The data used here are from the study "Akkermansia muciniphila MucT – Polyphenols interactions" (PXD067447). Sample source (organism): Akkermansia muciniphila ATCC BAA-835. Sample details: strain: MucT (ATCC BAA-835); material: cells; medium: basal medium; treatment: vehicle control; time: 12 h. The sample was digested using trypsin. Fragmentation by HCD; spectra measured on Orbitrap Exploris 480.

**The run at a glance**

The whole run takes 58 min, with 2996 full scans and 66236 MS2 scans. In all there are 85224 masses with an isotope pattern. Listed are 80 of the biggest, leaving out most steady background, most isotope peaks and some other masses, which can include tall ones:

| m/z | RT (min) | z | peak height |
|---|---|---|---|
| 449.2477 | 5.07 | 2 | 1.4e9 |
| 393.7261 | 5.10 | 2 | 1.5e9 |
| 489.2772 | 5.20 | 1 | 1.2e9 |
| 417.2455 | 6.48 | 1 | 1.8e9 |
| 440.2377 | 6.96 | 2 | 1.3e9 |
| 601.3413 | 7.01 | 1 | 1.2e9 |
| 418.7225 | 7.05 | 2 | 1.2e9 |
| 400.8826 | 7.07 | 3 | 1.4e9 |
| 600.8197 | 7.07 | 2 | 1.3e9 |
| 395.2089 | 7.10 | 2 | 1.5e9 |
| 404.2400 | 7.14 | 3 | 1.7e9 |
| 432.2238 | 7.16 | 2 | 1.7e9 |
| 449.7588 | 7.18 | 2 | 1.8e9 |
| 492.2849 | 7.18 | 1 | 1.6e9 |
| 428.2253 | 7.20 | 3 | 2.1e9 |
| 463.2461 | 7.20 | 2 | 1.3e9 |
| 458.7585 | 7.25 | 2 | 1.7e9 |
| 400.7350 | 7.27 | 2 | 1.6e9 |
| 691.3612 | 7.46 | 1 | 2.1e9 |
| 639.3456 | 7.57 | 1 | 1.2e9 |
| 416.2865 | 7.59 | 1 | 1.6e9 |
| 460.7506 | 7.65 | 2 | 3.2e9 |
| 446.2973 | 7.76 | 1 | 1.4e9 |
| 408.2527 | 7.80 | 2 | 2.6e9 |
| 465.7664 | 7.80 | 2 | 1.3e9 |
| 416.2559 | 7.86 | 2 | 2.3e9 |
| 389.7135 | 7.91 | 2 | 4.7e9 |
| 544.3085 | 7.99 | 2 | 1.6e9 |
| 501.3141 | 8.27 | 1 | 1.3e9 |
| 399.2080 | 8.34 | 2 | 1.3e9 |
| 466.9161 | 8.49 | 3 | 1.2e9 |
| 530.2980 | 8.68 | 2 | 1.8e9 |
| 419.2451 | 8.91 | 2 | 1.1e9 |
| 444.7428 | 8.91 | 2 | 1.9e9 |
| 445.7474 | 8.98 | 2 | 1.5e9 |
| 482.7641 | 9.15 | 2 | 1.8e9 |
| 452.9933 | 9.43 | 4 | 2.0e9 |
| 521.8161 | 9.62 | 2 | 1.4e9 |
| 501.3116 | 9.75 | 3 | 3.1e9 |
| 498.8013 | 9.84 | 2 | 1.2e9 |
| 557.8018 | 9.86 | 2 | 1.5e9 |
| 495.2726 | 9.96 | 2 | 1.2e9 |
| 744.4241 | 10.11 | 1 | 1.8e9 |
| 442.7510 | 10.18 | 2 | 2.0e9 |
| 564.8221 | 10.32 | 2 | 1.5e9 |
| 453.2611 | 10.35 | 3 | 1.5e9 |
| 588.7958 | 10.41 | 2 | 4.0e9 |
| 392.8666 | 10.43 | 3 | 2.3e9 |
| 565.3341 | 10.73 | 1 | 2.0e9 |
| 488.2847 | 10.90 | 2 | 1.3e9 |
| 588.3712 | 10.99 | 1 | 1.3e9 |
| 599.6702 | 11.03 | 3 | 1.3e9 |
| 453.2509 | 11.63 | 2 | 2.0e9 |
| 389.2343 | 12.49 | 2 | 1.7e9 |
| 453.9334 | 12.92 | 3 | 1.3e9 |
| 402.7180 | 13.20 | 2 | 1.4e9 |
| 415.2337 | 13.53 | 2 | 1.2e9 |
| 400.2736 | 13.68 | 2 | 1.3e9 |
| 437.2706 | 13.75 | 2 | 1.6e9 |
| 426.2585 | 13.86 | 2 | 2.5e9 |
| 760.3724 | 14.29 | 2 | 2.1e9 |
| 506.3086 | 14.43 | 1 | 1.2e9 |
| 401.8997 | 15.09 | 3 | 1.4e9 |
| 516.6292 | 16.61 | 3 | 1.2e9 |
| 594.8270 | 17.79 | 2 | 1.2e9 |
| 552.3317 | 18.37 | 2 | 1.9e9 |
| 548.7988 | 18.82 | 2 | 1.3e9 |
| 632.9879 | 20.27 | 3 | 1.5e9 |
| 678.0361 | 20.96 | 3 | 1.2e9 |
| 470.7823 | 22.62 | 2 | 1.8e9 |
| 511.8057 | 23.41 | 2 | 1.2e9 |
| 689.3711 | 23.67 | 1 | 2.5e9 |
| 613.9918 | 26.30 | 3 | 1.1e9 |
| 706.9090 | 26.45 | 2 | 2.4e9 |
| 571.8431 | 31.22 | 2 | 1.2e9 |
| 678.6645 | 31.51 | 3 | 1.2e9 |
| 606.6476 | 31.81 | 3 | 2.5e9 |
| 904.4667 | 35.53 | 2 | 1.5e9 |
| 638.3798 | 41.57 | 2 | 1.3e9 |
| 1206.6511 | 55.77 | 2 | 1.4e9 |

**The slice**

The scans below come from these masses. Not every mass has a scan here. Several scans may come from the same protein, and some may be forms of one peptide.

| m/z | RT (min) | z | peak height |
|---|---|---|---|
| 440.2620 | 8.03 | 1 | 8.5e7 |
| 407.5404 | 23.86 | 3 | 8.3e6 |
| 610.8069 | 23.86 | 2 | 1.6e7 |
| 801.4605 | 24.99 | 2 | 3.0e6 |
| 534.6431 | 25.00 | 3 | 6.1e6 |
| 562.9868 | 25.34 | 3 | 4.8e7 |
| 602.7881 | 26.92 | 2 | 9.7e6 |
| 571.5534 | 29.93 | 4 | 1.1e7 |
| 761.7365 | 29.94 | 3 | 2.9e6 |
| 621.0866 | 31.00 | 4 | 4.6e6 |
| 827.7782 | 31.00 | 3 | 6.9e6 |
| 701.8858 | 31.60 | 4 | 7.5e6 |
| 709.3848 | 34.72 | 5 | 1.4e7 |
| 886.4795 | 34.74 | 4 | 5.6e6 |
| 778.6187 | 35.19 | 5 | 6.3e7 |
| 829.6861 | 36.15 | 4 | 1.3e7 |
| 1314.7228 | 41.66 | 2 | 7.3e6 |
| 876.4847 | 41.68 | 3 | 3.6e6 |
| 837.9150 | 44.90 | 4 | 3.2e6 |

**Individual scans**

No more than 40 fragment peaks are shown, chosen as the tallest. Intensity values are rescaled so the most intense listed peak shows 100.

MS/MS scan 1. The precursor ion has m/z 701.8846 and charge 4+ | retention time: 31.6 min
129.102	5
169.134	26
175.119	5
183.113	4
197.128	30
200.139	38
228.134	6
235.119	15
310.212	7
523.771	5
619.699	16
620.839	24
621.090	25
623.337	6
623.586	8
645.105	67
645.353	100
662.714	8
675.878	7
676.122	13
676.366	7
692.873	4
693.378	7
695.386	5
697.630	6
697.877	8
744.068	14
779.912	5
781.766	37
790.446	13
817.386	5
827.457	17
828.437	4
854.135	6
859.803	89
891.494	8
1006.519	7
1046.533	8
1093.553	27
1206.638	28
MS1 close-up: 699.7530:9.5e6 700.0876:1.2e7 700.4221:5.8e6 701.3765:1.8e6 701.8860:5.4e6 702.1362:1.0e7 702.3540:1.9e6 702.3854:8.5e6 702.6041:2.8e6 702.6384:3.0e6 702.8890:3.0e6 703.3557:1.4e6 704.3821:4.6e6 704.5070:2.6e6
Putative peptide: NLPHLEDEVRVIGYPIGGNRLSVTR (90%)
From: 2-alkenal reductase (Amuc_0669, B2UPX1)
Interpreted peaks:
175.119  y1
695.386  y13^2
619.699  y17^3
662.714  y18^3
827.457  y22^3
620.839  y22^4
859.803  y23^3
645.105  y23^4
228.134  b2
744.068  b20^3
781.766  b21^3
1206.638  b22-H2O^2
200.139  a2
697.630  parent-NH3^4
621.090  y22^4 iso1
645.353  y23^4 iso1
697.877  parent-NH3^4 iso1

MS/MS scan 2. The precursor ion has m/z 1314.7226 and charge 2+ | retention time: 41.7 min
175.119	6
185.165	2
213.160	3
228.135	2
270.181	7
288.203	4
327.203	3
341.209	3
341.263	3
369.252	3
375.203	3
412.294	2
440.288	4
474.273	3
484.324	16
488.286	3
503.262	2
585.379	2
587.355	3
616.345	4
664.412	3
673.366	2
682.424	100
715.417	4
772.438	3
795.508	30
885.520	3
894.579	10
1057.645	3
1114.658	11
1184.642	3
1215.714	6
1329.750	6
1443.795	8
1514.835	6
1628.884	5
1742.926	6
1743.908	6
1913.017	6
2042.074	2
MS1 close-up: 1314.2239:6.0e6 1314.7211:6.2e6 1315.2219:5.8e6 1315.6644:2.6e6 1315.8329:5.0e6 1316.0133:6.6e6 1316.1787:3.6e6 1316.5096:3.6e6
Putative peptide: VIGVAFQGLNNANNTGYVIPTPVIR via the M+1 peak (99%)
From: 2-alkenal reductase (Amuc_0669, B2UPX1)
Interpreted peaks:
175.119  y1
288.203  y2
484.324  y4
585.379  y5
682.424  y6
795.508  y7
894.579  y8
1057.645  y9
1114.658  y10
1215.714  y11
1329.750  y12
1443.795  y13
1514.835  y14
1628.884  y15
1742.926  y16
1913.017  y18
213.160  b2
270.181  b3
369.252  b4
440.288  b5
587.355  b6
715.417  b7
772.438  b8
885.520  b9
1184.642  b12
664.412  y6-H2O
185.165  a2
412.294  a5
228.135  internal-LN
375.203  internal-GVAF

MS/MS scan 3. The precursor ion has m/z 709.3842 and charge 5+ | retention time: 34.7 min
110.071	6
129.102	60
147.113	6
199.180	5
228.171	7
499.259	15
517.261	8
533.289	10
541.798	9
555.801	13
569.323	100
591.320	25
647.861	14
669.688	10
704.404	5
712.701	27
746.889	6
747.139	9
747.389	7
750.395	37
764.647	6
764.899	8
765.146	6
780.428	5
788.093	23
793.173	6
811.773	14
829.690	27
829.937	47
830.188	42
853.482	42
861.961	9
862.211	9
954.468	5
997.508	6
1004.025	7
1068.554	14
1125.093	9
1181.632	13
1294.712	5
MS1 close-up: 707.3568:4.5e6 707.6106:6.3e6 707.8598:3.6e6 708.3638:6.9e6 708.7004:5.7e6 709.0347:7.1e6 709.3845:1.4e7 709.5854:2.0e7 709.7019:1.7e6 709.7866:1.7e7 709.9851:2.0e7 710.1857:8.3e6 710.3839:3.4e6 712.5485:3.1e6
Putative peptide: VKFIAHDADLALLEADDPRPFKGIRPFEFSK (90%)
From: 2-alkenal reductase (Amuc_0669, B2UPX1)
Interpreted peaks:
147.113  y1
853.482  y14^2
569.323  y14^3
1004.025  y17^2
669.688  y17^3
1068.554  y18^2
712.701  y18^3
1125.093  y19^2
750.395  y19^3
788.093  y20^3
811.773  y21^3
228.171  b2
997.508  b9
499.259  b9^2
555.801  b10^2
1181.632  b11
591.320  b11^2
1294.712  b12
647.861  b12^2
704.404  b13^2
861.961  b16^2
129.102  y1-H2O
110.071  imm H

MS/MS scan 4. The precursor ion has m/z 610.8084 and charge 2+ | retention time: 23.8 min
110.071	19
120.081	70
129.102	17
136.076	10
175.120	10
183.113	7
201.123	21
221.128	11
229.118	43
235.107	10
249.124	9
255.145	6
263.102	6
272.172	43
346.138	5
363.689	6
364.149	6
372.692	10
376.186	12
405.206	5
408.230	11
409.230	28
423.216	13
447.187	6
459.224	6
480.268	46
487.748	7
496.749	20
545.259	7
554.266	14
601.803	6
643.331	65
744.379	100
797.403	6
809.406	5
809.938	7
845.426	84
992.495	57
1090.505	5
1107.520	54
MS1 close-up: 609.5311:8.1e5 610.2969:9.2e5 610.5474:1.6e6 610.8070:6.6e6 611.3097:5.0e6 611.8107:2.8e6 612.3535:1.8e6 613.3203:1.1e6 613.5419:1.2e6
Putative peptide: IDFTTYAHPR (99%)
From: 2-alkenal reductase (Amuc_0669, B2UPX1)
Interpreted peaks:
175.120  y1
272.172  y2
409.230  y3
480.268  y4
643.331  y5
744.379  y6
372.692  y6^2
845.426  y7
423.216  y7^2
992.495  y8
496.749  y8^2
1107.520  y9
554.266  y9^2
229.118  b2
376.186  b3
255.145  y2-NH3
363.689  y6-H2O^2
487.748  y8-H2O^2
1090.505  y9-NH3
545.259  y9-H2O^2
459.224  b4-H2O
201.123  a2
601.803  parent-H2O^2
221.128  internal-FT-CO
235.107  internal-YA
249.124  internal-FT
263.102  internal-DF
346.138  internal-DFT-H2O
364.149  internal-DFT
110.071  imm H
120.081  imm F
136.076  imm Y

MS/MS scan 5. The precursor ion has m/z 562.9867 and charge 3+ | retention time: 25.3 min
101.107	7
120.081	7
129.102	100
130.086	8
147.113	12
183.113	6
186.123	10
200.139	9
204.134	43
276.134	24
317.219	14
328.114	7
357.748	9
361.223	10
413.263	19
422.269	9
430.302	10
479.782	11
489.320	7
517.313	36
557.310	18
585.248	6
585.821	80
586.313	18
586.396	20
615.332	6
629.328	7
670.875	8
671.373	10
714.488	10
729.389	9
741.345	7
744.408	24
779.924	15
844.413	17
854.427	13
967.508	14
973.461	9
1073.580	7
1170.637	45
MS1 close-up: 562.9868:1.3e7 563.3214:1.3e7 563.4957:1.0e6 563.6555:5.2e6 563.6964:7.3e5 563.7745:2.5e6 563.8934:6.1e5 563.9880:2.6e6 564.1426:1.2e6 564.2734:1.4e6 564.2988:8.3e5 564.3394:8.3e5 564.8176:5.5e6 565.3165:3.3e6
Putative peptide: KAFGLPDDEKGVLIGK (99%)
From: 2-alkenal reductase (Amuc_0669, B2UPX1)
Interpreted peaks:
147.113  y1
204.134  y2
317.219  y3
430.302  y4
586.396  y6
714.488  y7
357.748  y7^2
422.269  y8^2
479.782  y9^2
1073.580  y10
1170.637  y11
585.821  y11^2
670.875  y13^2
744.408  y14^2
779.924  y15^2
200.139  b2
517.313  b5
729.389  b7
844.413  b8
973.461  b9
629.328  b12^2
129.102  y1-H2O
130.086  y1-NH3
186.123  y2-H2O
413.263  y8-H2O^2
183.113  b2-NH3
101.107  a1
489.320  a5
557.310  parent-NH3^3
276.134  internal-AFG
328.114  internal-PDD
585.248  internal-PDDEK
120.081  imm F
671.373  y13^2 iso1

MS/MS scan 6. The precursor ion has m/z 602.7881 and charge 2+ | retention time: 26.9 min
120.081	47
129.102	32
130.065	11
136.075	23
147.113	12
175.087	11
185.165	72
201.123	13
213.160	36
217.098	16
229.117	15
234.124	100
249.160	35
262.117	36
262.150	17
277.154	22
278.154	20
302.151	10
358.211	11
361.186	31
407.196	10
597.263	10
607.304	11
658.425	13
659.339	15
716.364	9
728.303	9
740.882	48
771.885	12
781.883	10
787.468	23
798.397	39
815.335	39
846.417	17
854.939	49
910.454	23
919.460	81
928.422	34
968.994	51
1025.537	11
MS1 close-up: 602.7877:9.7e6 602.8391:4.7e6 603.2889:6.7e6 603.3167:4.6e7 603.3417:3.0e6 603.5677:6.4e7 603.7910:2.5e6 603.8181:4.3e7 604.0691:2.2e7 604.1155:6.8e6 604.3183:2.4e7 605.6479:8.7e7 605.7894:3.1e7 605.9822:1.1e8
Putative peptide: IYISMYGDSR (99%)
From: 2-alkenal reductase (Amuc_0669, B2UPX1)
Interpreted peaks:
262.150  y2
597.263  y5
728.303  y6
815.335  y7
928.422  y8
277.154  b2
249.160  a2
136.075  imm Y

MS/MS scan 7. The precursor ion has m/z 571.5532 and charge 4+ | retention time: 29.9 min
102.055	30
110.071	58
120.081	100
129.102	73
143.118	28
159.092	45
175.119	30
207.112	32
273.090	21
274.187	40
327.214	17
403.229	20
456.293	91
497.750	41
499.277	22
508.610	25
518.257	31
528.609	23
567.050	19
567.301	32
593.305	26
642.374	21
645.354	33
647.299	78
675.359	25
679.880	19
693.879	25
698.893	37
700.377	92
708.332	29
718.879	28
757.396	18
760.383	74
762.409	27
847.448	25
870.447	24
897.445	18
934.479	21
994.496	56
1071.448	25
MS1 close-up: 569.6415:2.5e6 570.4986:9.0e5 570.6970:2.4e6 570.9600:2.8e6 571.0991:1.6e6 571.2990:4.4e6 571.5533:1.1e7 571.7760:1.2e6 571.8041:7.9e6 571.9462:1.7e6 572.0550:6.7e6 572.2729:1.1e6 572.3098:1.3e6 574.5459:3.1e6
Putative peptide: GIRPFEFSKNLPHLEDEVR (99%)
From: 2-alkenal reductase (Amuc_0669, B2UPX1)
Interpreted peaks:
175.119  y1
274.187  y2
403.229  y3
518.257  y4
647.299  y5
760.383  y6
897.445  y7
994.496  y8
497.750  y8^2
675.359  y11^2
718.879  y12^2
528.609  y13^3
327.214  b3
700.377  b6
847.448  b7
934.479  b8
645.354  b11^2
693.879  b12^2
762.409  b13^2
508.610  b13^3
143.118  a2
567.050  parent-H2O^4
567.301  parent-NH3^4
102.055  imm E
110.071  imm H
120.081  imm F

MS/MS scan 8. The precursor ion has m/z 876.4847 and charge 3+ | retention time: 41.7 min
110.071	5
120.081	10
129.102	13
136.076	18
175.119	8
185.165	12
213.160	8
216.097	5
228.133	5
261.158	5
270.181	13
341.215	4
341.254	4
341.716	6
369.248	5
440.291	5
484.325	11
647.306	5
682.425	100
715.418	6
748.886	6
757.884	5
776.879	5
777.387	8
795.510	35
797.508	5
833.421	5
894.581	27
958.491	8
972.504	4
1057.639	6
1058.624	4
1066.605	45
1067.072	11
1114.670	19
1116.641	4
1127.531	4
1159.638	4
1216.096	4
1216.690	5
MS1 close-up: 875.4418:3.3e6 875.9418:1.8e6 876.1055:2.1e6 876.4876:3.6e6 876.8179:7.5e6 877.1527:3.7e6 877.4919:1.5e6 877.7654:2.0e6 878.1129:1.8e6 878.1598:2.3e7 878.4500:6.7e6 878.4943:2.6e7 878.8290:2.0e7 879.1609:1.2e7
Putative peptide: VIGVAFQGLNNANNTGYVIPTPVIR (99%)
From: 2-alkenal reductase (Amuc_0669, B2UPX1)
Interpreted peaks:
175.119  y1
484.325  y4
682.425  y6
341.716  y6^2
795.510  y7
894.581  y8
1057.639  y9
1114.670  y10
213.160  b2
270.181  b3
369.248  b4
440.291  b5
715.418  b7
185.165  a2
341.254  a4
216.097  internal-NT
228.133  internal-LN
120.081  imm F
136.076  imm Y

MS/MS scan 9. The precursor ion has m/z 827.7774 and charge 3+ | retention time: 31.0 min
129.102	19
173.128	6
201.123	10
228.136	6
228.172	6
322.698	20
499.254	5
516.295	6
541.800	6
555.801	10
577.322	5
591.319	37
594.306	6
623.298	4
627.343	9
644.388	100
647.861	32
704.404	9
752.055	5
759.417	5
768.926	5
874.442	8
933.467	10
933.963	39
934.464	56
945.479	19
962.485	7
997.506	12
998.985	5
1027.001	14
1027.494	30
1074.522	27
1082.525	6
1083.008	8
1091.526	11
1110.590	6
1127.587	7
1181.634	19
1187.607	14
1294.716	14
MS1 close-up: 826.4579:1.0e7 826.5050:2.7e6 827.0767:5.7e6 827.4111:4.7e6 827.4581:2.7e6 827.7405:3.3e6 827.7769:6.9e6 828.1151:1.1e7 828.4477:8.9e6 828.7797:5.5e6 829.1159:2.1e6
Relative to scan 3, this peptide measures about 1061.57 Da lighter. Shared peaks include that scan's b9, b9^2, b10^2, b11, b11^2, b12, b12^2 and b13^2. Moved by the same mass, divided by the ion's charge: scan 3's y14^2 to 322.698 (y5^2 here), y19^2 to 594.306 (y10^2 here).
Putative peptide: VKFIAHDADLALLEADDPRPFK (90%)
From: 2-alkenal reductase (Amuc_0669, B2UPX1)
Interpreted peaks:
644.388  y5
322.698  y5^2
759.417  y6
874.442  y7
945.479  y8
1074.522  y9
1187.607  y10
594.306  y10^2
1127.587  y20^2
752.055  y20^3
228.172  b2
997.506  b9
499.254  b9^2
1110.590  b10
555.801  b10^2
1181.634  b11
591.319  b11^2
1294.716  b12
647.861  b12^2
704.404  b13^2
768.926  b14^2
129.102  y1-H2O

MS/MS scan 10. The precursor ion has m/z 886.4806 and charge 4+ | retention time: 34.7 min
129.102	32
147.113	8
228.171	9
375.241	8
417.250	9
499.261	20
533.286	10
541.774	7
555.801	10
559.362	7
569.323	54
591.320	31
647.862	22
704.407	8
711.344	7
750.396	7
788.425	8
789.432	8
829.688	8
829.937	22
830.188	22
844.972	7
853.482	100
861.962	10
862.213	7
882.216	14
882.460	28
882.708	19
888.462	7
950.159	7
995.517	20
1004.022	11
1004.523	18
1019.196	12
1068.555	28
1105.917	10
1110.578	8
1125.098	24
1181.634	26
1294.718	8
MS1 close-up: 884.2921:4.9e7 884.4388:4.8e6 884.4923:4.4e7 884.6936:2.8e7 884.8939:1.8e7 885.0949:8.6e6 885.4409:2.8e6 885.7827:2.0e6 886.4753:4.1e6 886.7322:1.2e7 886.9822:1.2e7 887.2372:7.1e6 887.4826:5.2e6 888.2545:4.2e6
The same neutral mass as scan 3, in a different charge state and at about the same time. Shared peaks include that scan's b16^2, y1, y14^2, y14^3, y17^2, y18^2, y19^2 and y19^3.
Putative peptide: VKFIAHDADLALLEADDPRPFKGIRPFEFSK (90%)
From: 2-alkenal reductase (Amuc_0669, B2UPX1)
Interpreted peaks:
147.113  y1
853.482  y14^2
569.323  y14^3
1004.022  y17^2
1068.555  y18^2
1125.098  y19^2
750.396  y19^3
995.517  y26^3
1019.196  y27^3
1105.917  y29^3
829.688  y29^4
228.171  b2
375.241  b3
559.362  b5
499.261  b9^2
555.801  b10^2
1181.634  b11
591.320  b11^2
1294.718  b12
647.862  b12^2
704.407  b13^2
861.962  b16^2
129.102  y1-H2O
844.972  y14-NH3^2
882.216  parent-NH3^4
829.937  y29^4 iso1
830.188  y29^4 iso2
882.460  parent-NH3^4 iso1
882.708  parent-NH3^4 iso2
1004.523  y17^2 iso1

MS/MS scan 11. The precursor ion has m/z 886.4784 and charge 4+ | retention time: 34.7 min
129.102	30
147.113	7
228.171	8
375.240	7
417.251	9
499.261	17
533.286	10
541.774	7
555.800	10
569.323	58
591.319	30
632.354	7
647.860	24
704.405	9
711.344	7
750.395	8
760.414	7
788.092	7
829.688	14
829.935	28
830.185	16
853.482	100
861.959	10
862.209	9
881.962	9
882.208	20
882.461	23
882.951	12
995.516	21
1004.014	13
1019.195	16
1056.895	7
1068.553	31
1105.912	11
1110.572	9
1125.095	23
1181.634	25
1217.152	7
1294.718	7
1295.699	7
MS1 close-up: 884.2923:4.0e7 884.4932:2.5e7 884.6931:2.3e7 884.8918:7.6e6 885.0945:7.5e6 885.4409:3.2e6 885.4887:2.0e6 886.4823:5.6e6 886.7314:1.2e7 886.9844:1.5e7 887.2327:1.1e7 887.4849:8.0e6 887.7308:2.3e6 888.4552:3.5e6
Same neutral mass as scan 3, at another charge and at about the same time. Recurring here: that scan's b16^2, y1, y14^2, y14^3, y18^2, y19^2, y19^3 and y20^3.
Putative peptide: VKFIAHDADLALLEADDPRPFKGIRPFEFSK (90%)
From: 2-alkenal reductase (Amuc_0669, B2UPX1)
Interpreted peaks:
147.113  y1
853.482  y14^2
569.323  y14^3
1068.553  y18^2
1125.095  y19^2
750.395  y19^3
788.092  y20^3
1217.152  y21^2
995.516  y26^3
1019.195  y27^3
1056.895  y28^3
1105.912  y29^3
829.688  y29^4
228.171  b2
375.240  b3
499.261  b9^2
555.800  b10^2
1181.634  b11
591.319  b11^2
1294.718  b12
647.860  b12^2
704.405  b13^2
861.959  b16^2
129.102  y1-H2O
760.414  b14-NH3^2
829.935  y29^4 iso1
830.185  y29^4 iso2

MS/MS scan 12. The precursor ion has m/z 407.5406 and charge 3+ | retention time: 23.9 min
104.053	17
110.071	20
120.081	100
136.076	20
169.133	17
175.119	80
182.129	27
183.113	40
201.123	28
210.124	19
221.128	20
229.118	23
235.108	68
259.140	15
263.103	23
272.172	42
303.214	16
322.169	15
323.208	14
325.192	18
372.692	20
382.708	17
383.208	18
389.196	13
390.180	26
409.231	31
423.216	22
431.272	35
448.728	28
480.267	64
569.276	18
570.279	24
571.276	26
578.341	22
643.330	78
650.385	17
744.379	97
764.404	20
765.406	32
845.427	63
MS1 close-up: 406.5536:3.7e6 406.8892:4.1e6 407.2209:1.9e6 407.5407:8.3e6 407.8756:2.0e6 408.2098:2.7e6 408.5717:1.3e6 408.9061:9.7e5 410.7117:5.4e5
The same neutral mass as scan 4, in a different charge state and at about the same time. The peaks in common include scan 4's y2, y3, y4, y5, y6, y6^2, y7 and y7^2.
Putative peptide: IDFTTYAHPR (99%)
From: 2-alkenal reductase (Amuc_0669, B2UPX1)
Interpreted peaks:
175.119  y1
272.172  y2
409.231  y3
480.267  y4
643.330  y5
322.169  y5^2
744.379  y6
372.692  y6^2
845.427  y7
423.216  y7^2
229.118  b2
201.123  a2
235.108  internal-YA
263.103  internal-DF
110.071  imm H
120.081  imm F
136.076  imm Y

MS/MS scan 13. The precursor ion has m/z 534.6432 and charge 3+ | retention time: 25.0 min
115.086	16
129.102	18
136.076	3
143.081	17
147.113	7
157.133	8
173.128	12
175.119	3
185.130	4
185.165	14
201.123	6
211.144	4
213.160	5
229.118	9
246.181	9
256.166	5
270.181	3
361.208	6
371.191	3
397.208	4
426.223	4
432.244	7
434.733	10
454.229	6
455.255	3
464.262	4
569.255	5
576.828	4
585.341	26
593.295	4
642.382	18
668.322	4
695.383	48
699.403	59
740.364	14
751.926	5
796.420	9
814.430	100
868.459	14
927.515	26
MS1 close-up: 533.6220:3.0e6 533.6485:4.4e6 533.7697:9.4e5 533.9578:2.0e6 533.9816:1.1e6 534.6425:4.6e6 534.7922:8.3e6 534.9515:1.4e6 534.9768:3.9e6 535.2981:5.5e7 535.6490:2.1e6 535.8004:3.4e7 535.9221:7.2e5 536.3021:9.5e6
Putative peptide: VIGYPIGGNRLSVTR (90%)
From: 2-alkenal reductase (Amuc_0669, B2UPX1)
Interpreted peaks:
175.119  y1
585.341  y11^2
695.383  y13^2
751.926  y14^2
213.160  b2
270.181  b3
576.828  y11-NH3^2
185.165  a2
136.076  imm Y
Probable second peptide in the scan: AAIDGPLADVK, 2+, precursor 535.30. Ions: b2 143.081, y1 147.113, y2 246.181, b3 256.166, y3 361.208, b4 371.191, y4 432.244, y6 642.382, y7 699.403, y8 814.430, y9 927.515

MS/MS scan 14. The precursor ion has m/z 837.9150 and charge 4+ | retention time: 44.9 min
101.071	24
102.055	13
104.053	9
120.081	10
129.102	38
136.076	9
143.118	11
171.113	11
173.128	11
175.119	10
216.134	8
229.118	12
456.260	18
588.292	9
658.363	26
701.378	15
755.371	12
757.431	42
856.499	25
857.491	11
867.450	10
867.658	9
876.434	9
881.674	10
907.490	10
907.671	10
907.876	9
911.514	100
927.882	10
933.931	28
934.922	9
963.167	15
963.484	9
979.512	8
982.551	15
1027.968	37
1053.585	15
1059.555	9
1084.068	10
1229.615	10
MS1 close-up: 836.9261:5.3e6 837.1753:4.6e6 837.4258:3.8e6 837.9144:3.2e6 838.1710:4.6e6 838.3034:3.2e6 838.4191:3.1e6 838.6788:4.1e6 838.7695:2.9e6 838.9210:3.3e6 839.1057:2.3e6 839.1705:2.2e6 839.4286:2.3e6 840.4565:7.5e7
Putative peptide: HFLEDIKDGVYDGYVDMGIQAAPILNPAMR (90%)
From: 2-alkenal reductase (Amuc_0669, B2UPX1)
Interpreted peaks:
175.119  y1
588.292  y5
701.378  y6
911.514  y8
456.260  y8^2
982.551  y9
1053.585  y10
755.371  b6
933.931  b16^2
1027.968  b18^2
229.118  y4-NH3^2
143.118  internal-GI-CO
171.113  internal-GI
101.071  imm Q
102.055  imm E
104.053  imm M
120.081  imm F
136.076  imm Y

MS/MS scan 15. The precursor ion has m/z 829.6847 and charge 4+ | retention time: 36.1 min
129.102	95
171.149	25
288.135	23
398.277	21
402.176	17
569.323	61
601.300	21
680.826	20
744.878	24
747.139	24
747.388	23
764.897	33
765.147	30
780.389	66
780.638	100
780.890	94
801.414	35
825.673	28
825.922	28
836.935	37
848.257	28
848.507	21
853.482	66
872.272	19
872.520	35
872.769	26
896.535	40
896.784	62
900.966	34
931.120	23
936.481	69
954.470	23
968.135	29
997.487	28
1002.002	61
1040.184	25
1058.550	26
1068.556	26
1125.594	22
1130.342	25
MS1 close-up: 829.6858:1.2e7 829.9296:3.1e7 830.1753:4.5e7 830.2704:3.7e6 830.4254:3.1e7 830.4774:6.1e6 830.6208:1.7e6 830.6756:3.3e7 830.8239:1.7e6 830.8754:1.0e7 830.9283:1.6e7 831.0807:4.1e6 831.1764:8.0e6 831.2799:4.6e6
Relative to scan 11, the neutral mass is about 227.17 Da lighter. Recurring here: that scan's y14^2, y14^3 and y18^2. Moved by the same mass: scan 11's b11 to 954.470 (b9 here).
Putative peptide: FIAHDADLALLEADDPRPFKGIRPFEFSK (60%); else other (40%)
From: 2-alkenal reductase (Amuc_0669, B2UPX1), if the peptide is right
Interpreted peaks:
853.482  y14^2
569.323  y14^3
1068.556  y18^2
954.470  b9
129.102  y1-H2O

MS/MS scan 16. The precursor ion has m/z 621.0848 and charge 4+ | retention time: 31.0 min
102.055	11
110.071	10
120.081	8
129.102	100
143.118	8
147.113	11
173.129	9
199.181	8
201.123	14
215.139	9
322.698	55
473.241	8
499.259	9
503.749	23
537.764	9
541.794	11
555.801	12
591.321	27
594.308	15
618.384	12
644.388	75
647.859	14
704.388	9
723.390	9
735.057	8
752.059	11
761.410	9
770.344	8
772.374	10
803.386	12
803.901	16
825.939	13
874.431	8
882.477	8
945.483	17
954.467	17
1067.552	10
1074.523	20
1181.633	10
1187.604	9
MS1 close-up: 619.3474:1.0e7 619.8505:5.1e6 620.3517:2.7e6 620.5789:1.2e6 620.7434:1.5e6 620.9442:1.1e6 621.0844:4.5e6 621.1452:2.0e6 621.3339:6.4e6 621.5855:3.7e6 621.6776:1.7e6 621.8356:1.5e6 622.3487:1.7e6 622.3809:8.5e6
The same neutral mass as scan 9, in a different charge state and at about the same time. Shared peaks include scan 9's b12^2, y5, y5^2, y8, y9, y10, y10^2 and y20^3.
Putative peptide: VKFIAHDADLALLEADDPRPFK (99%)
From: 2-alkenal reductase (Amuc_0669, B2UPX1)
Interpreted peaks:
147.113  y1
644.388  y5
322.698  y5^2
945.483  y8
473.241  y8^2
1074.523  y9
537.764  y9^2
1187.604  y10
594.308  y10^2
752.059  y20^3
882.477  b8
499.259  b9^2
555.801  b10^2
1181.633  b11
591.321  b11^2
647.859  b12^2
129.102  y1-H2O
102.055  imm E
110.071  imm H
120.081  imm F

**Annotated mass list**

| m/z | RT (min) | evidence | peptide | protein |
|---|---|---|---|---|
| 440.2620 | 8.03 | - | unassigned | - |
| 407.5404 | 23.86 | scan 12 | IDFTTYAHPR | 2-alkenal reductase (B2UPX1) |
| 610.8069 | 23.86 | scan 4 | IDFTTYAHPR | 2-alkenal reductase (B2UPX1) |
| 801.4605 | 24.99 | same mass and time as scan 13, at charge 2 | VIGYPIGGNRLSVTR | 2-alkenal reductase (B2UPX1) |
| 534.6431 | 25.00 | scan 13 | VIGYPIGGNRLSVTR | 2-alkenal reductase (B2UPX1) |
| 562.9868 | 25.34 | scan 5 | KAFGLPDDEKGVLIGK | 2-alkenal reductase (B2UPX1) |
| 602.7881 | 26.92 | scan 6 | IYISMYGDSR | 2-alkenal reductase (B2UPX1) |
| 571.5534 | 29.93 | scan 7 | GIRPFEFSKNLPHLEDEVR | 2-alkenal reductase (B2UPX1) |
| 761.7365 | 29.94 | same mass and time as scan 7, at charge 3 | GIRPFEFSKNLPHLEDEVR | 2-alkenal reductase (B2UPX1) |
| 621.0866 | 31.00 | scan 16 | VKFIAHDADLALLEADDPRPFK | 2-alkenal reductase (B2UPX1) |
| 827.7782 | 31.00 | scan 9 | VKFIAHDADLALLEADDPRPFK | 2-alkenal reductase (B2UPX1) |
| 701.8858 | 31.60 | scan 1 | NLPHLEDEVRVIGYPIGGNRLSVTR | 2-alkenal reductase (B2UPX1) |
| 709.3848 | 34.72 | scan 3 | VKFIAHDADLALLEADDPRPFKGIRPFEFSK | 2-alkenal reductase (B2UPX1) |
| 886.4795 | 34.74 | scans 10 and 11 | VKFIAHDADLALLEADDPRPFKGIRPFEFSK | 2-alkenal reductase (B2UPX1) |
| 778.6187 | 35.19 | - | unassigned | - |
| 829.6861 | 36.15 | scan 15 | FIAHDADLALLEADDPRPFKGIRPFEFSK (uncertain) | 2-alkenal reductase (B2UPX1), if the peptide is right |
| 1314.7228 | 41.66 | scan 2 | VIGVAFQGLNNANNTGYVIPTPVIR via the M+1 peak | 2-alkenal reductase (B2UPX1) |
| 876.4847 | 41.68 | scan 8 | VIGVAFQGLNNANNTGYVIPTPVIR | 2-alkenal reductase (B2UPX1) |
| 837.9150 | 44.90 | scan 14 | HFLEDIKDGVYDGYVDMGIQAAPILNPAMR | 2-alkenal reductase (B2UPX1) |

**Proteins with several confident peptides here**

- Scans 1, 2, 3, 4, 5, 6, 7, 8, 9, 10, 11, 12, 13, 14 and 16: 10 peptides of 2-alkenal reductase (Amuc_0669, B2UPX1). These scans cover residues 102-111, 117-172, 178-187 and 215-285 of its 524 residues. Scan 15 may belong here too.